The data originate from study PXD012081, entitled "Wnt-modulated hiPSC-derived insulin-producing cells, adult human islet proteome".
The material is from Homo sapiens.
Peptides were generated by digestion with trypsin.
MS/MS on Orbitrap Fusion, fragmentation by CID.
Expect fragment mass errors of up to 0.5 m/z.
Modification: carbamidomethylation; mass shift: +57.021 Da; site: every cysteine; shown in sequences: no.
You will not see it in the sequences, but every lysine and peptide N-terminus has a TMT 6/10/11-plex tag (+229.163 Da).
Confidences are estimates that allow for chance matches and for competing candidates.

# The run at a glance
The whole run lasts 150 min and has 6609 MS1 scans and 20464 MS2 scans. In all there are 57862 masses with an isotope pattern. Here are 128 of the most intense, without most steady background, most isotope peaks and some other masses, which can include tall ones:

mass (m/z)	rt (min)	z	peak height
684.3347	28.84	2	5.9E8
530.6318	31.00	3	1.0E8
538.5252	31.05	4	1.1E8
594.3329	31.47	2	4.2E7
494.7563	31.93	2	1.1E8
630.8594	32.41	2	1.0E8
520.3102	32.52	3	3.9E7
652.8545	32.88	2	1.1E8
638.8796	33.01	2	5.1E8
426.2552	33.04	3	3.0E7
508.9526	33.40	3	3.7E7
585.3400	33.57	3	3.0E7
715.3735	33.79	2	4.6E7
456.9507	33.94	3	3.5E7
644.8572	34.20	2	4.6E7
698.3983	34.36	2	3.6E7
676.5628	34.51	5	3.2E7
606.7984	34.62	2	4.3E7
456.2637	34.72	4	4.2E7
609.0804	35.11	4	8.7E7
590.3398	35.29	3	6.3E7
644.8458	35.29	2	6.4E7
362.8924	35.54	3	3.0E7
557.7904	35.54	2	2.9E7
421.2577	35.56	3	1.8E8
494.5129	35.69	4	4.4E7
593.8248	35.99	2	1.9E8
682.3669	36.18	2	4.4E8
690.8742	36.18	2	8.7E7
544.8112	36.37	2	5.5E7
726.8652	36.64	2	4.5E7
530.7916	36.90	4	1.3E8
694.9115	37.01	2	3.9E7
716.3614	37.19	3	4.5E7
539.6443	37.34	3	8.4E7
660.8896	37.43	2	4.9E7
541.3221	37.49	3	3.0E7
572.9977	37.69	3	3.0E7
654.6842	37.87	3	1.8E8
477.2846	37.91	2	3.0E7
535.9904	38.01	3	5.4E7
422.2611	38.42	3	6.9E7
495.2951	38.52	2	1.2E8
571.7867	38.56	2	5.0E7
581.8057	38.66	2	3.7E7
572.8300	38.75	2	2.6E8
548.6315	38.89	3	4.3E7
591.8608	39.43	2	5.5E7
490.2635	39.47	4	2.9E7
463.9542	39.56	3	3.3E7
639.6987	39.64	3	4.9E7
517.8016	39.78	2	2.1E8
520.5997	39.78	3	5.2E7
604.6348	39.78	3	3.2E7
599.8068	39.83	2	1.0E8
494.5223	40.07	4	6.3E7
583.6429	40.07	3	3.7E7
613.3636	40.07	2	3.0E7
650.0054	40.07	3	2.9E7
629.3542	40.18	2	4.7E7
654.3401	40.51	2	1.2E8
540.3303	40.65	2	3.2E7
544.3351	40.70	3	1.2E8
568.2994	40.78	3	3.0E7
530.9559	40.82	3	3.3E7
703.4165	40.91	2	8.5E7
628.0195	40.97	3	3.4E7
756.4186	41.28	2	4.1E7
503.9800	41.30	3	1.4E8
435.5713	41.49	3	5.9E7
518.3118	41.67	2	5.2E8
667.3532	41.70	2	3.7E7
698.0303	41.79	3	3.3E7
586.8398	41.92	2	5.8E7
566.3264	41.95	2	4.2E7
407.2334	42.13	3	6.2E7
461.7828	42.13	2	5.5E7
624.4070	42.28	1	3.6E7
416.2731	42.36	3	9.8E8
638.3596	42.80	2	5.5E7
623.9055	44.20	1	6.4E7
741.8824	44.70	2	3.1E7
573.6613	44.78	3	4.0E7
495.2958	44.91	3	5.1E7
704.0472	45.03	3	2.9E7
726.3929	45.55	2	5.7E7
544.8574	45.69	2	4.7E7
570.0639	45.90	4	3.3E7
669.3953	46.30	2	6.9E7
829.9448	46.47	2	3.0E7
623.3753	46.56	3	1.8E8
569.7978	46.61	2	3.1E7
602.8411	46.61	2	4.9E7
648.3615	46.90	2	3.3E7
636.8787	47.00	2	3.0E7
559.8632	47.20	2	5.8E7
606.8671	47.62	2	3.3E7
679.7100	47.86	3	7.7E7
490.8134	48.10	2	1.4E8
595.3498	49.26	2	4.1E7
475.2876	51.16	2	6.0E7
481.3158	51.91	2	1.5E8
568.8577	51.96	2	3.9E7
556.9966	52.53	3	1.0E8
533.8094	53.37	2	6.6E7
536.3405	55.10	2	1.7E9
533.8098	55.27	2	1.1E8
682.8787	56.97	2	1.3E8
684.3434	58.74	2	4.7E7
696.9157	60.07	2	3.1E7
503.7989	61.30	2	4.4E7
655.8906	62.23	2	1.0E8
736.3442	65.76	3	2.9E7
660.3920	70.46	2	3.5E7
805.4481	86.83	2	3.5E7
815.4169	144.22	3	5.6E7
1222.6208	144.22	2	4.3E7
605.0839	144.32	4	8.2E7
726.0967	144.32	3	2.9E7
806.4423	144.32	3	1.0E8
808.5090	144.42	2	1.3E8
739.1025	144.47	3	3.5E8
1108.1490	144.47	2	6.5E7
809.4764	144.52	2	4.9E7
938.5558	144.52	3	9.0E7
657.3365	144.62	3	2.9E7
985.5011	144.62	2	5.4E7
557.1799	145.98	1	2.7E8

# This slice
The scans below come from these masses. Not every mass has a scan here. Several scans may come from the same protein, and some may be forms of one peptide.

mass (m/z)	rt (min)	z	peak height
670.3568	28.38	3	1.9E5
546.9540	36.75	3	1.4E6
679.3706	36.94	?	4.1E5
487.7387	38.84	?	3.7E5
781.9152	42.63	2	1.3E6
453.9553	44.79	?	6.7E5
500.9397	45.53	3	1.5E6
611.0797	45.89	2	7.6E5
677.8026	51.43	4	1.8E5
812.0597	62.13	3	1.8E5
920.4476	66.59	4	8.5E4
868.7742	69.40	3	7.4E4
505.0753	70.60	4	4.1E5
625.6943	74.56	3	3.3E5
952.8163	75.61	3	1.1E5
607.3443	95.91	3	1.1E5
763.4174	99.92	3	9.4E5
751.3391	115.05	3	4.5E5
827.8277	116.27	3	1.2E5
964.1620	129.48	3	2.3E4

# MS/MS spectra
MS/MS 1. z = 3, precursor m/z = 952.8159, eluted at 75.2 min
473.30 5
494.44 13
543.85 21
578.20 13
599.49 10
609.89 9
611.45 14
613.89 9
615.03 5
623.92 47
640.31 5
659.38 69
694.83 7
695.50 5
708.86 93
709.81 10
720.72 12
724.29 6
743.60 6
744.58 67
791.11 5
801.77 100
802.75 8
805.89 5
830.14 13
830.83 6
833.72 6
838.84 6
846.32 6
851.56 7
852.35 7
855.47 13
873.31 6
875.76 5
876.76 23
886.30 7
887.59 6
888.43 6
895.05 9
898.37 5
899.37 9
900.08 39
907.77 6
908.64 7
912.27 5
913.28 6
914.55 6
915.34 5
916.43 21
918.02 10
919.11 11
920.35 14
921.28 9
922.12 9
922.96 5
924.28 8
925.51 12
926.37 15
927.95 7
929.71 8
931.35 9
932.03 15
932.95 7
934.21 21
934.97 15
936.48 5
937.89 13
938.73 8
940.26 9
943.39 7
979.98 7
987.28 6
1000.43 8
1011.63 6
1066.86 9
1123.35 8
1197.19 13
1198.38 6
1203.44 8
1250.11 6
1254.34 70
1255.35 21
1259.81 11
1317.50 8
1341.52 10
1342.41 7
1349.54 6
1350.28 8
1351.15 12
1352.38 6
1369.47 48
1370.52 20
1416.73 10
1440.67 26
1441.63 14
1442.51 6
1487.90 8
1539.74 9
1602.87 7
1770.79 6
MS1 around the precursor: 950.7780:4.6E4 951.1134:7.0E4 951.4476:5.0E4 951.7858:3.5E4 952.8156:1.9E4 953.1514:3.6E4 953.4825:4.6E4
Fragment matches: 724.29 y5 | 599.49 y9^2 | 1254.34 y10 | 1369.47 y11 | 1440.67 y12 | 720.72 y12^2 | 1539.74 y13 | 805.89 y14^2 | 1770.79 y15 | 1250.11 y20^2 | 873.31 b4 | 494.44 b5^2 | 543.85 b6^2 | 623.92 b7^2 | 1317.50 b8 | 659.38 b8^2 | 1416.73 b9 | 708.86 b9^2 | 1487.90 b10 | 744.58 b10^2 | 1602.87 b11 | 801.77 b11^2 | 1066.86 b16^2 | 1203.44 b18^2 | 1341.52 b20^2 | 855.47 b4-18 | 1123.35 y8-17 or b17^2 | 1255.35 y10 isotope | 1370.52 y11 isotope | 1441.63 y12 isotope
First choice: QKGTNVCAVAN[Deamidated]GGCQQLCLYR
Confidence: 0.95
Source protein: Prolow-density lipoprotein receptor-related protein 1 (LRP1, Q07954)

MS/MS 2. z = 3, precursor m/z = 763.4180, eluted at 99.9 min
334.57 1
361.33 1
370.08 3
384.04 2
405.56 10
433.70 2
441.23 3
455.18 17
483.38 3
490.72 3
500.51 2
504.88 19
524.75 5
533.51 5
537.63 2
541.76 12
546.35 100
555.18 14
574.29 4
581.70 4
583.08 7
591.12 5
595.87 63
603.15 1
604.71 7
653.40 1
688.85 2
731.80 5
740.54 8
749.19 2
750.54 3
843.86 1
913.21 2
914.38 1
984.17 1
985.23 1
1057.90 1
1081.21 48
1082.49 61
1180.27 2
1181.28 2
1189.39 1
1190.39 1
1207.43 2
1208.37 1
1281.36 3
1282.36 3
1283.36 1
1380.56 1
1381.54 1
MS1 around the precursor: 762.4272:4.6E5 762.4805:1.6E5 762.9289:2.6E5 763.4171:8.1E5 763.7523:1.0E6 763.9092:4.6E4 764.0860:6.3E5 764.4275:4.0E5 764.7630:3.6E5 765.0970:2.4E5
Fragment matches: none made
First choice: unknown

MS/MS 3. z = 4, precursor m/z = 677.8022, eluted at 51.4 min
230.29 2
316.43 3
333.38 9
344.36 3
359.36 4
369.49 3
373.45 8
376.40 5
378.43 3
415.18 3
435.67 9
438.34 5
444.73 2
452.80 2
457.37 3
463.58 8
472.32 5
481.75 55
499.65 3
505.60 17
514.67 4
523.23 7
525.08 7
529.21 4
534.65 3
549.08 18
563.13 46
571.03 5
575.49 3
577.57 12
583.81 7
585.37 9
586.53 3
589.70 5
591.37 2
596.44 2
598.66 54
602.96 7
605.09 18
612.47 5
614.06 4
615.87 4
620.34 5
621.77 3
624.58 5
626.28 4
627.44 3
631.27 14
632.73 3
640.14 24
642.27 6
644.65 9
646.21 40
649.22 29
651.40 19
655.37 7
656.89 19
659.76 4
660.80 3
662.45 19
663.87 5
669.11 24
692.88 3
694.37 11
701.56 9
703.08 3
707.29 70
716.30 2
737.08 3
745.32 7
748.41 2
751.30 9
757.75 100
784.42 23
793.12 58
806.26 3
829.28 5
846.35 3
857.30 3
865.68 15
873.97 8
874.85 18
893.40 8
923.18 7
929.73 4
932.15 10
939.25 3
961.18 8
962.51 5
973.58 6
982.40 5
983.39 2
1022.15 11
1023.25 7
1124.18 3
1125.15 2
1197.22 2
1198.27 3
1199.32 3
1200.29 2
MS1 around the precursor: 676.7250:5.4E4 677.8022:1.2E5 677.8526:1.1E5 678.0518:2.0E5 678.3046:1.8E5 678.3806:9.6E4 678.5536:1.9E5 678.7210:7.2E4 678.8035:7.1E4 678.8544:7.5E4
Fragment matches: 591.37 y3 | 605.09 y7^2 | 707.29 y9^2 | 505.60 y10^3 | 793.12 y11^2 | 874.85 y12^2 | 932.15 y13^2 | 982.40 y14^2 | 438.34 b2 | 585.37 b3 | 745.32 b4 | 373.45 b4^2 | 846.35 b5 | 563.13 b7^2 | 598.66 b8^2 | 649.22 b9^2 | 751.30 y4 or b11^2 | 757.75 y10^2 or y16^3 | 586.53 b3 isotope
First choice: HAFCTDYATGFCCHCQSK
Confidence: 0.99
Source protein: Nidogen-2 (NID2, Q14112)

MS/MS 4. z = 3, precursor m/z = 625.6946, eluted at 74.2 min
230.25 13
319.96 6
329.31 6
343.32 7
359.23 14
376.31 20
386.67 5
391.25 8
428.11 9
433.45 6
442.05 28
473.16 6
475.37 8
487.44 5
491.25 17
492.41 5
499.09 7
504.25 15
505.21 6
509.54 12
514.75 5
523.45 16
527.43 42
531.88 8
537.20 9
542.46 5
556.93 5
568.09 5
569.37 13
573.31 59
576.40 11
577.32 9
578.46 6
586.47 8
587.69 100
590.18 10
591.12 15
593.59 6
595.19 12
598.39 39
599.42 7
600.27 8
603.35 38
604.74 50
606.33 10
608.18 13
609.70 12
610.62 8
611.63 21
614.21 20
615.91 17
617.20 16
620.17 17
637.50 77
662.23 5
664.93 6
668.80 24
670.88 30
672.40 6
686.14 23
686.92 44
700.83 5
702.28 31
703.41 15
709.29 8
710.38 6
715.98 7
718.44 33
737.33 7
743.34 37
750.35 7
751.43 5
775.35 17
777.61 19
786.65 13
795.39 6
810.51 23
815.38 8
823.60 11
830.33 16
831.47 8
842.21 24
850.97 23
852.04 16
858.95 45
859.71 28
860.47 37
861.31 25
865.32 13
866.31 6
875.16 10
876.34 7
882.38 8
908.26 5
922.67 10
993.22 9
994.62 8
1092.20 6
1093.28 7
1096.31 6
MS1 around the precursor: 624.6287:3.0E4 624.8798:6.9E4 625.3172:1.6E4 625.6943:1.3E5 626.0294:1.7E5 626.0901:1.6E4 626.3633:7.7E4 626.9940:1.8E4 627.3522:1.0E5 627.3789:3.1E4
Fragment matches: 391.25 y3 | 504.25 y4 | 603.35 y5 | 702.28 y6 | 830.33 y7 | 343.32 b1 | 586.47 b3 | 882.38 b6 | 442.05 b6^2 | 523.45 b7^2 | 587.69 b8^2 | 743.34 b11^2 | 786.65 b12^2 | 850.97 b13^2 | 569.37 b3-17 | 777.61 b12-18^2 | 842.21 b13-18^2 | 505.21 y4 isotope | 703.41 y6 isotope | 831.47 y7 isotope
First choice: LRSPAQYQVVLSER
Confidence: 0.99
Source protein: Nicotinate phosphoribosyltransferase (NAPRT, Q6XQN6)

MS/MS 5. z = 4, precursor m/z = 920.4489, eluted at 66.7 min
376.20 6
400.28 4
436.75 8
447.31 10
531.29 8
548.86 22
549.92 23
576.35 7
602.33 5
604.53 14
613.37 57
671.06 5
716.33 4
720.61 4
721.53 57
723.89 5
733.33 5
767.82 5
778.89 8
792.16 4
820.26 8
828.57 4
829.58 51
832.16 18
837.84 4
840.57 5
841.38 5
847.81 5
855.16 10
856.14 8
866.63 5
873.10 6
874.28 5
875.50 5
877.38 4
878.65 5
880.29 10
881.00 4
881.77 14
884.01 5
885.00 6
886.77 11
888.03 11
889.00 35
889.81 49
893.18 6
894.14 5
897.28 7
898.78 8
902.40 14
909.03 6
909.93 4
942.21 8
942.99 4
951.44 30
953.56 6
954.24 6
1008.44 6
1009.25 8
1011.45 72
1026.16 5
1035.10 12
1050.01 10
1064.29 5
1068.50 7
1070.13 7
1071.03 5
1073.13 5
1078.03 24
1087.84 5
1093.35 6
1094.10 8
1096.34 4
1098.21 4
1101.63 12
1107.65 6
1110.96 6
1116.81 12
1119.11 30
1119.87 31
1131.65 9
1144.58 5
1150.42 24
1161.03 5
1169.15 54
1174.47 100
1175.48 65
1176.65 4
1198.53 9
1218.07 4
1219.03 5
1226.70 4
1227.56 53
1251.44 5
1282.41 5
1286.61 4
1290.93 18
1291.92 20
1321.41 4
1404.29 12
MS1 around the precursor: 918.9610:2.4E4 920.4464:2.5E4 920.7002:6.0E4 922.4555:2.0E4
Fragment matches: 376.20 y1 | 447.31 y2 | 576.35 y3 | 548.86 y5^2 | 613.37 y6^2 | 721.53 y8^2 | 829.58 y10^2 | 1009.25 y13^2 | 1198.53 y16^2 | 1290.93 y18^2 | 1404.29 y20^2 | 1131.65 y26^3 | 400.28 b2 | 531.29 b3 | 602.33 b4 | 436.75 b7^2 | 549.92 b9^2 | 832.16 b14^2 | 889.81 b15^2 | 1011.45 b17^2 | 1119.87 b19^2 | 1227.56 b21^2 | 1291.92 b22^2 | 951.44 y12^2 or b8-18
First choice: GLMAGGRPEGQYSEDEDTDTDEYKEAK
Confidence: 0.99
Source protein: Chaperone Ric-8A (RIC8A, Q9NPQ8)

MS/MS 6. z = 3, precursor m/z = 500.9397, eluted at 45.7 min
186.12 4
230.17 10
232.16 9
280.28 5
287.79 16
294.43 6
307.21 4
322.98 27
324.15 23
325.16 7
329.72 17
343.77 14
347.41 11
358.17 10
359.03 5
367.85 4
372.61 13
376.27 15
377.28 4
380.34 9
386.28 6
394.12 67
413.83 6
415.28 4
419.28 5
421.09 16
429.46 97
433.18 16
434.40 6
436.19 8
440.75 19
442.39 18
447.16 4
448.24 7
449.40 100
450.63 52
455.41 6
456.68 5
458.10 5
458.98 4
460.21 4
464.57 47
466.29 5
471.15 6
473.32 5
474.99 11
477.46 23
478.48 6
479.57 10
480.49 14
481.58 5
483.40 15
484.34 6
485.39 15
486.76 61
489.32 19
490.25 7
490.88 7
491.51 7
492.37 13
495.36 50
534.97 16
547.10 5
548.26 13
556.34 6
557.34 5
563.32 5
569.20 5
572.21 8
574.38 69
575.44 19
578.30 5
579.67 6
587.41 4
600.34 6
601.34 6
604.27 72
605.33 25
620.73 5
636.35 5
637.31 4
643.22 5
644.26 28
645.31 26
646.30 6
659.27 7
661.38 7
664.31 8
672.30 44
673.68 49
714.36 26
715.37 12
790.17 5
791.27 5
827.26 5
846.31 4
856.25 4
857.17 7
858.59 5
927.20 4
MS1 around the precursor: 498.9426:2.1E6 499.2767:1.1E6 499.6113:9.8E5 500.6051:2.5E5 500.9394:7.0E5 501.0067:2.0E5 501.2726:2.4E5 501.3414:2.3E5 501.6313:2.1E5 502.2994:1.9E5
Fragment matches: 376.27 y1 | 477.46 y2 | 574.38 y3 | 287.79 y3^2 | 449.40 y5^2 | 489.32 b2 | 604.27 b3 | 464.57 b5^2 | 347.41 y4-18^2 | 495.36 precursor-18^3 | 377.28 y1 isotope | 478.48 y2 isotope | 490.25 b2 isotope | 575.44 y3 isotope | 605.33 b3 isotope
First choice: CVDWHPTK
Confidence: 0.98
Source protein: pre-mRNA 3' end processing protein WDR33 (WDR33, Q9C0J8)

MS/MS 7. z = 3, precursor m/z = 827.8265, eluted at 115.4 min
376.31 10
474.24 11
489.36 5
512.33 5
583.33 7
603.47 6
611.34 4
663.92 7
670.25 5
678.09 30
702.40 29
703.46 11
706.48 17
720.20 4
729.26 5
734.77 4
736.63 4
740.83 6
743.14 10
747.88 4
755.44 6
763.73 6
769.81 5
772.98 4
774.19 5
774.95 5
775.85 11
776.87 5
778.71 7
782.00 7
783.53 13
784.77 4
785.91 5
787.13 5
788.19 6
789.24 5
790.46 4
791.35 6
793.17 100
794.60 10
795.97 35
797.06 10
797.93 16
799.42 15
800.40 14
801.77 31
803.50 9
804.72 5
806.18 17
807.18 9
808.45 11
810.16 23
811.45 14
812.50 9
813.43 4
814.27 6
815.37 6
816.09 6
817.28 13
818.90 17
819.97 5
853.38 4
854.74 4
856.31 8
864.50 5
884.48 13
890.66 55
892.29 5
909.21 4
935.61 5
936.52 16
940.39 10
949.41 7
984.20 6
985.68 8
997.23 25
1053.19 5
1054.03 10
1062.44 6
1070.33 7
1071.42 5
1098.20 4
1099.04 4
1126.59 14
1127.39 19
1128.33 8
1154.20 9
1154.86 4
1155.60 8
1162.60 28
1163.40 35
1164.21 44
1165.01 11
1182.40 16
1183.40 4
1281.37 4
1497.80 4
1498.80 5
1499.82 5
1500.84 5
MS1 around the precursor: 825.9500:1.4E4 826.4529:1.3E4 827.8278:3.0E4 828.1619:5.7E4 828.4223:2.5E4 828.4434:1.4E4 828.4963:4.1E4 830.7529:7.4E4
Fragment matches: 376.31 y1 | 702.40 y4 | 817.28 y5 | 1070.33 y8 | 1127.39 y9 | 743.14 y10^2 | 799.42 y11^2 | 936.52 y14^2 | 1098.20 y17^2 | 611.34 b4 | 884.48 b7 | 678.09 b9^2 | 706.48 b10^2 | 783.53 b12^2 | 890.66 b14^2 | 940.39 b15^2 | 1054.03 b17^2 | 856.31 a7 | 997.23 b8 or b16^2 | 703.46 y4 isotope | 1071.42 y8 isotope | 1128.33 y9 isotope
First choice: GPQVSGELKGPGVDVNLK
Confidence: 0.99
Source protein: Neuroblast differentiation-associated protein AHNAK (AHNAK, Q09666)

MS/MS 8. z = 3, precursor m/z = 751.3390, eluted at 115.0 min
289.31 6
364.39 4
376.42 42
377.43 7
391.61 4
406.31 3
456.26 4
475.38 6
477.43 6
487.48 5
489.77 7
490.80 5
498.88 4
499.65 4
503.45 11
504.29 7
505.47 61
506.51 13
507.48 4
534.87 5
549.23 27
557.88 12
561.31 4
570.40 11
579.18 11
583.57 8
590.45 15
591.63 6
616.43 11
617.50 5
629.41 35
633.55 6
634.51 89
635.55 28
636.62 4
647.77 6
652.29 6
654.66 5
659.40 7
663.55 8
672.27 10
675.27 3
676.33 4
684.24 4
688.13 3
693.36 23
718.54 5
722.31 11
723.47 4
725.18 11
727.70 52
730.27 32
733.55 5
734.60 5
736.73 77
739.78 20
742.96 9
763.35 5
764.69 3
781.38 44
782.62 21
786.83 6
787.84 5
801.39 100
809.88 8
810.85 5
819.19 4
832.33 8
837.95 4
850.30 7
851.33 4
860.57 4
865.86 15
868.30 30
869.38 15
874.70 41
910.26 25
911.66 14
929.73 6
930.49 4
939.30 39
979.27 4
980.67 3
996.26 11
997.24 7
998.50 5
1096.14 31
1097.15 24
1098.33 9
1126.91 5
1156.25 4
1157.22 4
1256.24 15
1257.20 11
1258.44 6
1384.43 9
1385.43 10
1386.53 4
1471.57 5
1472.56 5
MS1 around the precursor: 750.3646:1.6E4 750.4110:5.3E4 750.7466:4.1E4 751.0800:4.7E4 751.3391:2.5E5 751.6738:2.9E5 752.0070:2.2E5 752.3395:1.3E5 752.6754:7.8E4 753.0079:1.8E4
Fragment matches: 376.42 y1 | 505.47 y2 | 634.51 y3 | 781.38 y4 | 868.30 y5 | 996.26 y6 | 498.88 y6^2 | 579.18 y7^2 | 672.27 y8^2 | 832.33 y10^2 | 590.45 b3 | 910.26 b5 | 549.23 b6^2 | 1256.24 b7 | 1384.43 b8 | 1471.57 b9 | 736.73 b9^2 | 809.88 b10^2 | 874.70 b11^2 | 939.30 b12^2 | 616.43 y3-18 | 763.35 y4-18 | 742.96 y9-18^2 | 722.31 a4 | 377.43 y1 isotope | 506.51 y2 isotope | 591.63 b3 isotope | 617.50 y3-18 isotope | 635.55 y3 isotope | 869.38 y5 isotope | 997.24 y6 isotope | 1257.20 b7 isotope | 1385.43 b8 isotope
First choice: SCLCCWCQSFEEK
Confidence: 0.99
Source protein: Endothelin receptor type B (EDNRB, P24530)

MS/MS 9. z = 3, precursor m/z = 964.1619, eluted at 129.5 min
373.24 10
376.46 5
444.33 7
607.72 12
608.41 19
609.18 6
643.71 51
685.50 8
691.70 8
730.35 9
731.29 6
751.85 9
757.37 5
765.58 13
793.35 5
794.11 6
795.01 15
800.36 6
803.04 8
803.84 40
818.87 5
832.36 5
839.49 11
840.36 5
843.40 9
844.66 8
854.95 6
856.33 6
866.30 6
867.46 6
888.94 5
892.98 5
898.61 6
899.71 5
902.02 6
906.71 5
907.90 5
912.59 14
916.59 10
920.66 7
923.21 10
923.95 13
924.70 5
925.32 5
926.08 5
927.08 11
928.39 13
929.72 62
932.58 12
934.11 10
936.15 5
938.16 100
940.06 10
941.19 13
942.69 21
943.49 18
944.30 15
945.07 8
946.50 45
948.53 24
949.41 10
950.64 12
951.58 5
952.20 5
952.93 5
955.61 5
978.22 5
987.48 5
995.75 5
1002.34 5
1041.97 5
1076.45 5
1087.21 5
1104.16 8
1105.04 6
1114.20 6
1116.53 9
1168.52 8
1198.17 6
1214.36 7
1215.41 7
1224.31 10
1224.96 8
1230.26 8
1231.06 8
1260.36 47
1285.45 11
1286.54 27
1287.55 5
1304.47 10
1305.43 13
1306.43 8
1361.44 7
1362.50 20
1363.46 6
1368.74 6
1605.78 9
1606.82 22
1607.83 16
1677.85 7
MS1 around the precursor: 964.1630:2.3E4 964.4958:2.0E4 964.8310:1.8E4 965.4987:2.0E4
Fragment matches: 373.24 y3 | 444.33 y4 | 685.50 y6 | 800.36 y7 | 1304.47 y11 | 1605.78 y14 | 803.84 y14^2 | 730.35 b4 | 843.40 b5 | 607.72 b8^2 | 765.58 b11^2 | 794.11 b12^2 | 1224.31 b19^2 | 946.50 y8-17 | 643.71 b9^2 or b15^3
First choice: LHHILQQDAPFGPEDYDQLAPTR
Confidence: 0.99
Source protein: Inositol hexakisphosphate and diphosphoinositol-pentakisphosphate kinase 1 (PPIP5K1, Q6PFW1)

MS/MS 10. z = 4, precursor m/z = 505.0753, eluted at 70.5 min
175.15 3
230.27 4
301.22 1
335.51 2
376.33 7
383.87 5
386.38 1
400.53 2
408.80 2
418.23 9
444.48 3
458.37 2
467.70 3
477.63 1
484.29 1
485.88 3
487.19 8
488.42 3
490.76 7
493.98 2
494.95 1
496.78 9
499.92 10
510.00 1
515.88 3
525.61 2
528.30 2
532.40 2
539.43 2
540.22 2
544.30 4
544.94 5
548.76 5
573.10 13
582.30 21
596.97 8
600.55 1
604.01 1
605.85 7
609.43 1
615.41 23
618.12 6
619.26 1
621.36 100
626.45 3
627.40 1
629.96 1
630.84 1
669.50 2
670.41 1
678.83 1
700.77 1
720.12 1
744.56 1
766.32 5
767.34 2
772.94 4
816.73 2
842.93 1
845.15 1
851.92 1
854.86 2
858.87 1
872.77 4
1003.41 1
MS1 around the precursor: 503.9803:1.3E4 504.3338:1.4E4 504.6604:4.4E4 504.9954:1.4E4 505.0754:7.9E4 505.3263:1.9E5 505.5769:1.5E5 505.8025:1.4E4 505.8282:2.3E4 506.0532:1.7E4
Fragment matches: 175.15 y1 | 669.50 y6 | 766.32 y7 | 383.87 y7^2 | 573.10 y13^3 | 499.92 b5^2 | 626.45 b7^2 | 418.23 b7^3 | 872.77 b12^2 | 582.30 b12^3 | 615.41 b13^3 | 670.41 y6 isotope | 767.34 y7 isotope
First choice: AVQLKPRPPQGLVR
Confidence: 0.99
Source protein: Mannosyl-oligosaccharide glucosidase (MOGS, Q13724)

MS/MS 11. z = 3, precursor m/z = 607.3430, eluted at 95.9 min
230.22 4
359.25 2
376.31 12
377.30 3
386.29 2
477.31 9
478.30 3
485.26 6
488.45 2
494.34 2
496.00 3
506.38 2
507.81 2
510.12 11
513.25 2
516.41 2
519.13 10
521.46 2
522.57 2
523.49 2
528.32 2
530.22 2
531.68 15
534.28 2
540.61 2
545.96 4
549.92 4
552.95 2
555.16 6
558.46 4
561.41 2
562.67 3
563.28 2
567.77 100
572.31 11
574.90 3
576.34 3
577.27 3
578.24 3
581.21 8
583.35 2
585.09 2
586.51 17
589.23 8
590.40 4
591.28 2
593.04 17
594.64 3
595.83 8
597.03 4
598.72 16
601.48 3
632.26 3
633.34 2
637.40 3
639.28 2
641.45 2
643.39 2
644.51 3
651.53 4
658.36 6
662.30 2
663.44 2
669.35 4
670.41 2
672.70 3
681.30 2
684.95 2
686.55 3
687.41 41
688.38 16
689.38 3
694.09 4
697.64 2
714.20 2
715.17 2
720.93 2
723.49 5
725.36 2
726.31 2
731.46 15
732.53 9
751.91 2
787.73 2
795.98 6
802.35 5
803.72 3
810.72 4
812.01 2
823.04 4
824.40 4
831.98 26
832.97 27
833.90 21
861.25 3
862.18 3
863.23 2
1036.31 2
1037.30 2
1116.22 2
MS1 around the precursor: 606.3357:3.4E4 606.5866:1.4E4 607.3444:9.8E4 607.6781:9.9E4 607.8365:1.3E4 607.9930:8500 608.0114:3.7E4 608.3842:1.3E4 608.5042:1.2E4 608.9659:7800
Fragment matches: 376.31 y1 | 477.31 y2 | 687.41 y4 | 651.53 y9^2 | 519.13 b2 | 632.26 b3 | 510.12 b6^2 | 567.77 b7^2 | 572.31 y3-18 | 731.46 b4 or y10^2 | 377.30 y1 isotope | 478.30 y2 isotope | 688.38 y4 isotope
First choice: ECLVMRDPLTK
Confidence: 0.99
Source protein: RNA-binding protein Musashi homolog 1 (MSI1, O43347)

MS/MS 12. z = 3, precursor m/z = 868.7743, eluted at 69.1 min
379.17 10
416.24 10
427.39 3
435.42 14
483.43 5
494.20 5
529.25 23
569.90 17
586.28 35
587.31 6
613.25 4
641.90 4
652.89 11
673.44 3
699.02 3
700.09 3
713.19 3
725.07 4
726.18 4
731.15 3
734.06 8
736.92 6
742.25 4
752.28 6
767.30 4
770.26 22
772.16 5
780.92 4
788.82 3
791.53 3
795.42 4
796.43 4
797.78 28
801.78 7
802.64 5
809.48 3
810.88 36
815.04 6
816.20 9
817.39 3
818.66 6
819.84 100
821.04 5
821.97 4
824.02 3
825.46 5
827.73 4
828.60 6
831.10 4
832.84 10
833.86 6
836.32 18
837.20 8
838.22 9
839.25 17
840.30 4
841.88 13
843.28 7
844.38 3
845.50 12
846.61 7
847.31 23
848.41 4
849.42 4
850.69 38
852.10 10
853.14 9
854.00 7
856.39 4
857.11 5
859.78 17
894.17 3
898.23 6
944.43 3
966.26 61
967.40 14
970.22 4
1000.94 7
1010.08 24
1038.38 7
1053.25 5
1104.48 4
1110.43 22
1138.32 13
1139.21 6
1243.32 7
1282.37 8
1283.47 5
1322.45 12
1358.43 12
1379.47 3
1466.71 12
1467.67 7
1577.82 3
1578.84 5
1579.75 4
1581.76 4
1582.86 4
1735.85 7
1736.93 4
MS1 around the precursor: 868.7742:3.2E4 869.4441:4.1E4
Fragment matches: none made
First choice: no confident match

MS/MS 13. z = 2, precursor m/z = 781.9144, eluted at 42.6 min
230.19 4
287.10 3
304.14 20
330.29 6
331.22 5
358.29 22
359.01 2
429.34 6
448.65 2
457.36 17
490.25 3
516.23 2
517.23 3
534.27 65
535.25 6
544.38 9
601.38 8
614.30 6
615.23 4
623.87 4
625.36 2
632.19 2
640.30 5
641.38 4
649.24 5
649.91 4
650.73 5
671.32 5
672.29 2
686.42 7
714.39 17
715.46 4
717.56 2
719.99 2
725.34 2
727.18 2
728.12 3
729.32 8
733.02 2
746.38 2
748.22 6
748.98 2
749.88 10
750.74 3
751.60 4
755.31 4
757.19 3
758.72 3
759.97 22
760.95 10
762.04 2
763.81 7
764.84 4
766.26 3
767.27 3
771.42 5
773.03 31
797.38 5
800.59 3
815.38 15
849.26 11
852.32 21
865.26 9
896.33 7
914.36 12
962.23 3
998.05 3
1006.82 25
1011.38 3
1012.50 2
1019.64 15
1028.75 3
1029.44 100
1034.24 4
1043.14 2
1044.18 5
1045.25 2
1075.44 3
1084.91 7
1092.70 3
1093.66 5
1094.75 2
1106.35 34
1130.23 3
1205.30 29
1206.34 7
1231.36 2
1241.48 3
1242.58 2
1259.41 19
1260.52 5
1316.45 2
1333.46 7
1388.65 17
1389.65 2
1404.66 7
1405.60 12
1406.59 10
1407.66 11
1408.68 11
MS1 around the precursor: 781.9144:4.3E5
Fragment matches: 304.14 y2 | 534.27 y4 | 649.24 y5 | 748.22 y6 | 849.26 y7 | 1019.64 y9 | 1106.35 y10 | 1205.30 y11 | 358.29 b1 | 457.36 b2 | 544.38 b3 | 601.38 b4 | 714.39 b5 | 815.38 b6 | 914.36 b7 | 1029.44 b8 | 1259.41 b10 | 1388.65 b11 | 287.10 y2-17 | 517.23 y4-17 | 632.19 y5-17 | 797.38 b6-18 | 330.29 a1 | 429.34 a2 | 686.42 a5 | 773.03 precursor-18^2 | 535.25 y4 isotope | 715.46 b5 isotope | 1206.34 y11 isotope | 1260.52 b10 isotope | 1389.65 b11 isotope
First choice: QVSGLTVDTEER
Confidence: 0.99
Source protein: Eukaryotic translation initiation factor 4 gamma 3 (EIF4G3, O43432)

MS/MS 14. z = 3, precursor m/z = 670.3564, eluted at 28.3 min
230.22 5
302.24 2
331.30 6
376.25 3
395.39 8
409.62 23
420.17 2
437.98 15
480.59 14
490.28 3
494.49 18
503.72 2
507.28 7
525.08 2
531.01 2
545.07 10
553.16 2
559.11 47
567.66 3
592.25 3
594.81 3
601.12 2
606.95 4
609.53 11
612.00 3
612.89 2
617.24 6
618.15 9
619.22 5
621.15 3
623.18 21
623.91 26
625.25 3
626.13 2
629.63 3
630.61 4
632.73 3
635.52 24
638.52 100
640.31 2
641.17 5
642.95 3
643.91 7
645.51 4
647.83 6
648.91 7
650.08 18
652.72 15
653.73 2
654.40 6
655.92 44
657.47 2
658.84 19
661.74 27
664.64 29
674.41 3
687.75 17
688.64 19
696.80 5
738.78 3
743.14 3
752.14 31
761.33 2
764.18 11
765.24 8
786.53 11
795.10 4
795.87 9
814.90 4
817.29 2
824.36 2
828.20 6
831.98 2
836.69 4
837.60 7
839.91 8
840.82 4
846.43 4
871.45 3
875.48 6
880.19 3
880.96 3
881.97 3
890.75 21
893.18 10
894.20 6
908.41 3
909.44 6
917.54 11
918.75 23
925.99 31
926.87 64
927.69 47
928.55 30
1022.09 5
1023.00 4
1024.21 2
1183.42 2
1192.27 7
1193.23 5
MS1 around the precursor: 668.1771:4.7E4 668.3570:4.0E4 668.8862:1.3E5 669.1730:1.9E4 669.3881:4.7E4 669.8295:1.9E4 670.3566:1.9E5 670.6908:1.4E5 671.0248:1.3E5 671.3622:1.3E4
Fragment matches: 507.28 y5 | 635.52 y6 | 661.74 y12^2 | 839.91 y13^2 | 331.30 b1 | 688.64 b2 | 409.62 b3^2 | 437.98 b4^2 | 494.49 b5^2 | 559.11 b6^2 | 752.14 b9^2 | 795.87 b10^2 | 786.53 b10-18^2 | 664.64 precursor-18^3
First choice: TKEGLEEEQSTSGR
Confidence: 0.99
Source protein: ATP-binding cassette sub-family C member 10 (ABCC10, Q5T3U5)

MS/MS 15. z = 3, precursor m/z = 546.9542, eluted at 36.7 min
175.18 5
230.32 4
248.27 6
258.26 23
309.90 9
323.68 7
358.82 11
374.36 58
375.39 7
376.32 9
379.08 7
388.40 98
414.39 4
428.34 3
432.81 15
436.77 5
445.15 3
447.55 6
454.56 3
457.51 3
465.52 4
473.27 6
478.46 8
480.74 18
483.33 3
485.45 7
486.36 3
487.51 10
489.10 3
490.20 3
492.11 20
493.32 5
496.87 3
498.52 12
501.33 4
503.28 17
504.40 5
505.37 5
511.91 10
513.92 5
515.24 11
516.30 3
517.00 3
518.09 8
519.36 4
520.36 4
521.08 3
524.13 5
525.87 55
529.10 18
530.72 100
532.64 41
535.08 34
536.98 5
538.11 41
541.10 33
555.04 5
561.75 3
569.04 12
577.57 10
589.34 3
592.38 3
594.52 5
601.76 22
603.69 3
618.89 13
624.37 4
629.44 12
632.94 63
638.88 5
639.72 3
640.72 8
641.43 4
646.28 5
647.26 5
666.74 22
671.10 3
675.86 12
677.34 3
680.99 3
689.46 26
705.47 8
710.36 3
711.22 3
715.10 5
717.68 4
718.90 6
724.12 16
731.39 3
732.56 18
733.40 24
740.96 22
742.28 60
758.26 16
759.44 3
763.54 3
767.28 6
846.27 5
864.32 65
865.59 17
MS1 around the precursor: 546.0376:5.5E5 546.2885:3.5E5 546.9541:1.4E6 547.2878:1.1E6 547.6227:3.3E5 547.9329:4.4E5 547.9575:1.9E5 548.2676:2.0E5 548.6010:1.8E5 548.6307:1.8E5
Fragment matches: 175.18 y1 | 503.28 y4 | 864.32 y7 | 432.81 y7^2 | 515.24 b2 | 258.26 b2^2 | 646.28 b3 | 388.40 b4^2 | 487.51 b6^2 | 569.04 b7^2 | 632.94 b8^2 | 689.46 b9^2 | 478.46 b6-18^2 | 541.10 precursor-18^3 | 504.40 y4 isotope | 516.30 b2 isotope
First choice: ERMEPTYQLSR
Confidence: 0.99
Source protein: Syntaxin-binding protein 2 (STXBP2, Q15833)

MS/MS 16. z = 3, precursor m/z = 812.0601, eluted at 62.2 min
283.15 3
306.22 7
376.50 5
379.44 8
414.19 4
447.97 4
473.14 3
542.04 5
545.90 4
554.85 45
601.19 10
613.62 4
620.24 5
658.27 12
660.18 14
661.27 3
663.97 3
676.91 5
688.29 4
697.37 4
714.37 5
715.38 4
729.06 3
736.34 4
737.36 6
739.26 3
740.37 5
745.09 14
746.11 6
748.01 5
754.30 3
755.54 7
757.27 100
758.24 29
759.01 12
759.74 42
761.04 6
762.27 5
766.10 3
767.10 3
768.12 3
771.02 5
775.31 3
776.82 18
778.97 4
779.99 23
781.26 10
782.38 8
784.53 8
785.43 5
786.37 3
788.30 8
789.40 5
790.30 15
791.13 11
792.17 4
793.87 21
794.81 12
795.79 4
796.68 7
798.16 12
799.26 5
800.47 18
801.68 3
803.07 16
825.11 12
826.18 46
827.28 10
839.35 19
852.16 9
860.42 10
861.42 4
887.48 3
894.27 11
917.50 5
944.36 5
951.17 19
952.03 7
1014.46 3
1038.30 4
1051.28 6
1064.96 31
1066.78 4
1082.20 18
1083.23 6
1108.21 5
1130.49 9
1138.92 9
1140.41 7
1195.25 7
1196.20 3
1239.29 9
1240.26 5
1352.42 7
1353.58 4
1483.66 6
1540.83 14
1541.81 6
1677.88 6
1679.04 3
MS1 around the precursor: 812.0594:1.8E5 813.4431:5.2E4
Fragment matches: 306.22 y2 | 660.18 y5 | 757.27 y6 | 894.27 y7 | 951.17 y8 | 1082.20 y9 | 663.97 y11^2 | 917.50 y17^2 | 1038.30 y19^2 | 473.14 b2 | 601.19 b3 | 658.27 b4 | 826.18 b6 | 1051.28 b8 | 1239.29 b10 | 620.24 b10^2 | 1352.42 b11 | 676.91 b11^2 | 1483.66 b12 | 1540.83 b13 | 839.35 b14^2 | 1064.96 b18^2 | 1130.49 b19^2 | 739.26 y6-18 | 554.85 b9^2 or y15-18^3 | 661.27 y5 isotope | 758.24 y6 isotope | 827.28 b6 isotope | 952.03 y8 isotope | 1083.23 y9 isotope | 1240.26 b10 isotope | 1353.58 b11 isotope | 1541.81 b13 isotope
First choice: ENQGPAPQGMIMGHPPQEMR
Confidence: 0.99
Source protein: pre-mRNA 3' end processing protein WDR33 (WDR33, Q9C0J8)

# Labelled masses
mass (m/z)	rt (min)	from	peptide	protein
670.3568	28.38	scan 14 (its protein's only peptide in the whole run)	TKEGLEEEQSTSGR	ABCC10 (rests on one peptide)
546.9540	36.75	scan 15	ERMEPTYQLSR	STXBP2
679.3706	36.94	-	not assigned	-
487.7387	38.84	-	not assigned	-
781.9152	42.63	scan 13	QVSGLTVDTEER	EIF4G3
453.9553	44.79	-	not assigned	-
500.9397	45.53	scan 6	CVDWHPTK	WDR33
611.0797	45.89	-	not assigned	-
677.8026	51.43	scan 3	HAFCTDYATGFCCHCQSK	NID2
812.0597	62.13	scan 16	ENQGPAPQGMIMGHPPQEMR	WDR33
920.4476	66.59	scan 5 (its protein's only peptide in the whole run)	GLMAGGRPEGQYSEDEDTDTDEYKEAK	RIC8A (rests on one peptide)
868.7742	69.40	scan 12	not assigned	-
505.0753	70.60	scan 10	AVQLKPRPPQGLVR	MOGS
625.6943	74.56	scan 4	LRSPAQYQVVLSER	NAPRT
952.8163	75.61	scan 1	QKGTNVCAVAN[Deamidated]GGCQQLCLYR	LRP1
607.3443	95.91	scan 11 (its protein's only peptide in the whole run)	ECLVMRDPLTK	MSI1 (rests on one peptide)
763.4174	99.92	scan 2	not assigned	-
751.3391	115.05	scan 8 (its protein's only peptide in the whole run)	SCLCCWCQSFEEK	EDNRB (rests on one peptide)
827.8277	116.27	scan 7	GPQVSGELKGPGVDVNLK	AHNAK
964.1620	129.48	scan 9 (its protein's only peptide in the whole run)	LHHILQQDAPFGPEDYDQLAPTR	PPIP5K1 (rests on one peptide)

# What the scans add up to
- Scans 6 and 16: 2 peptides of pre-mRNA 3' end processing protein WDR33 (WDR33, Q9C0J8). These scans cover residues 249-256 and 792-811 of its 1336 residues.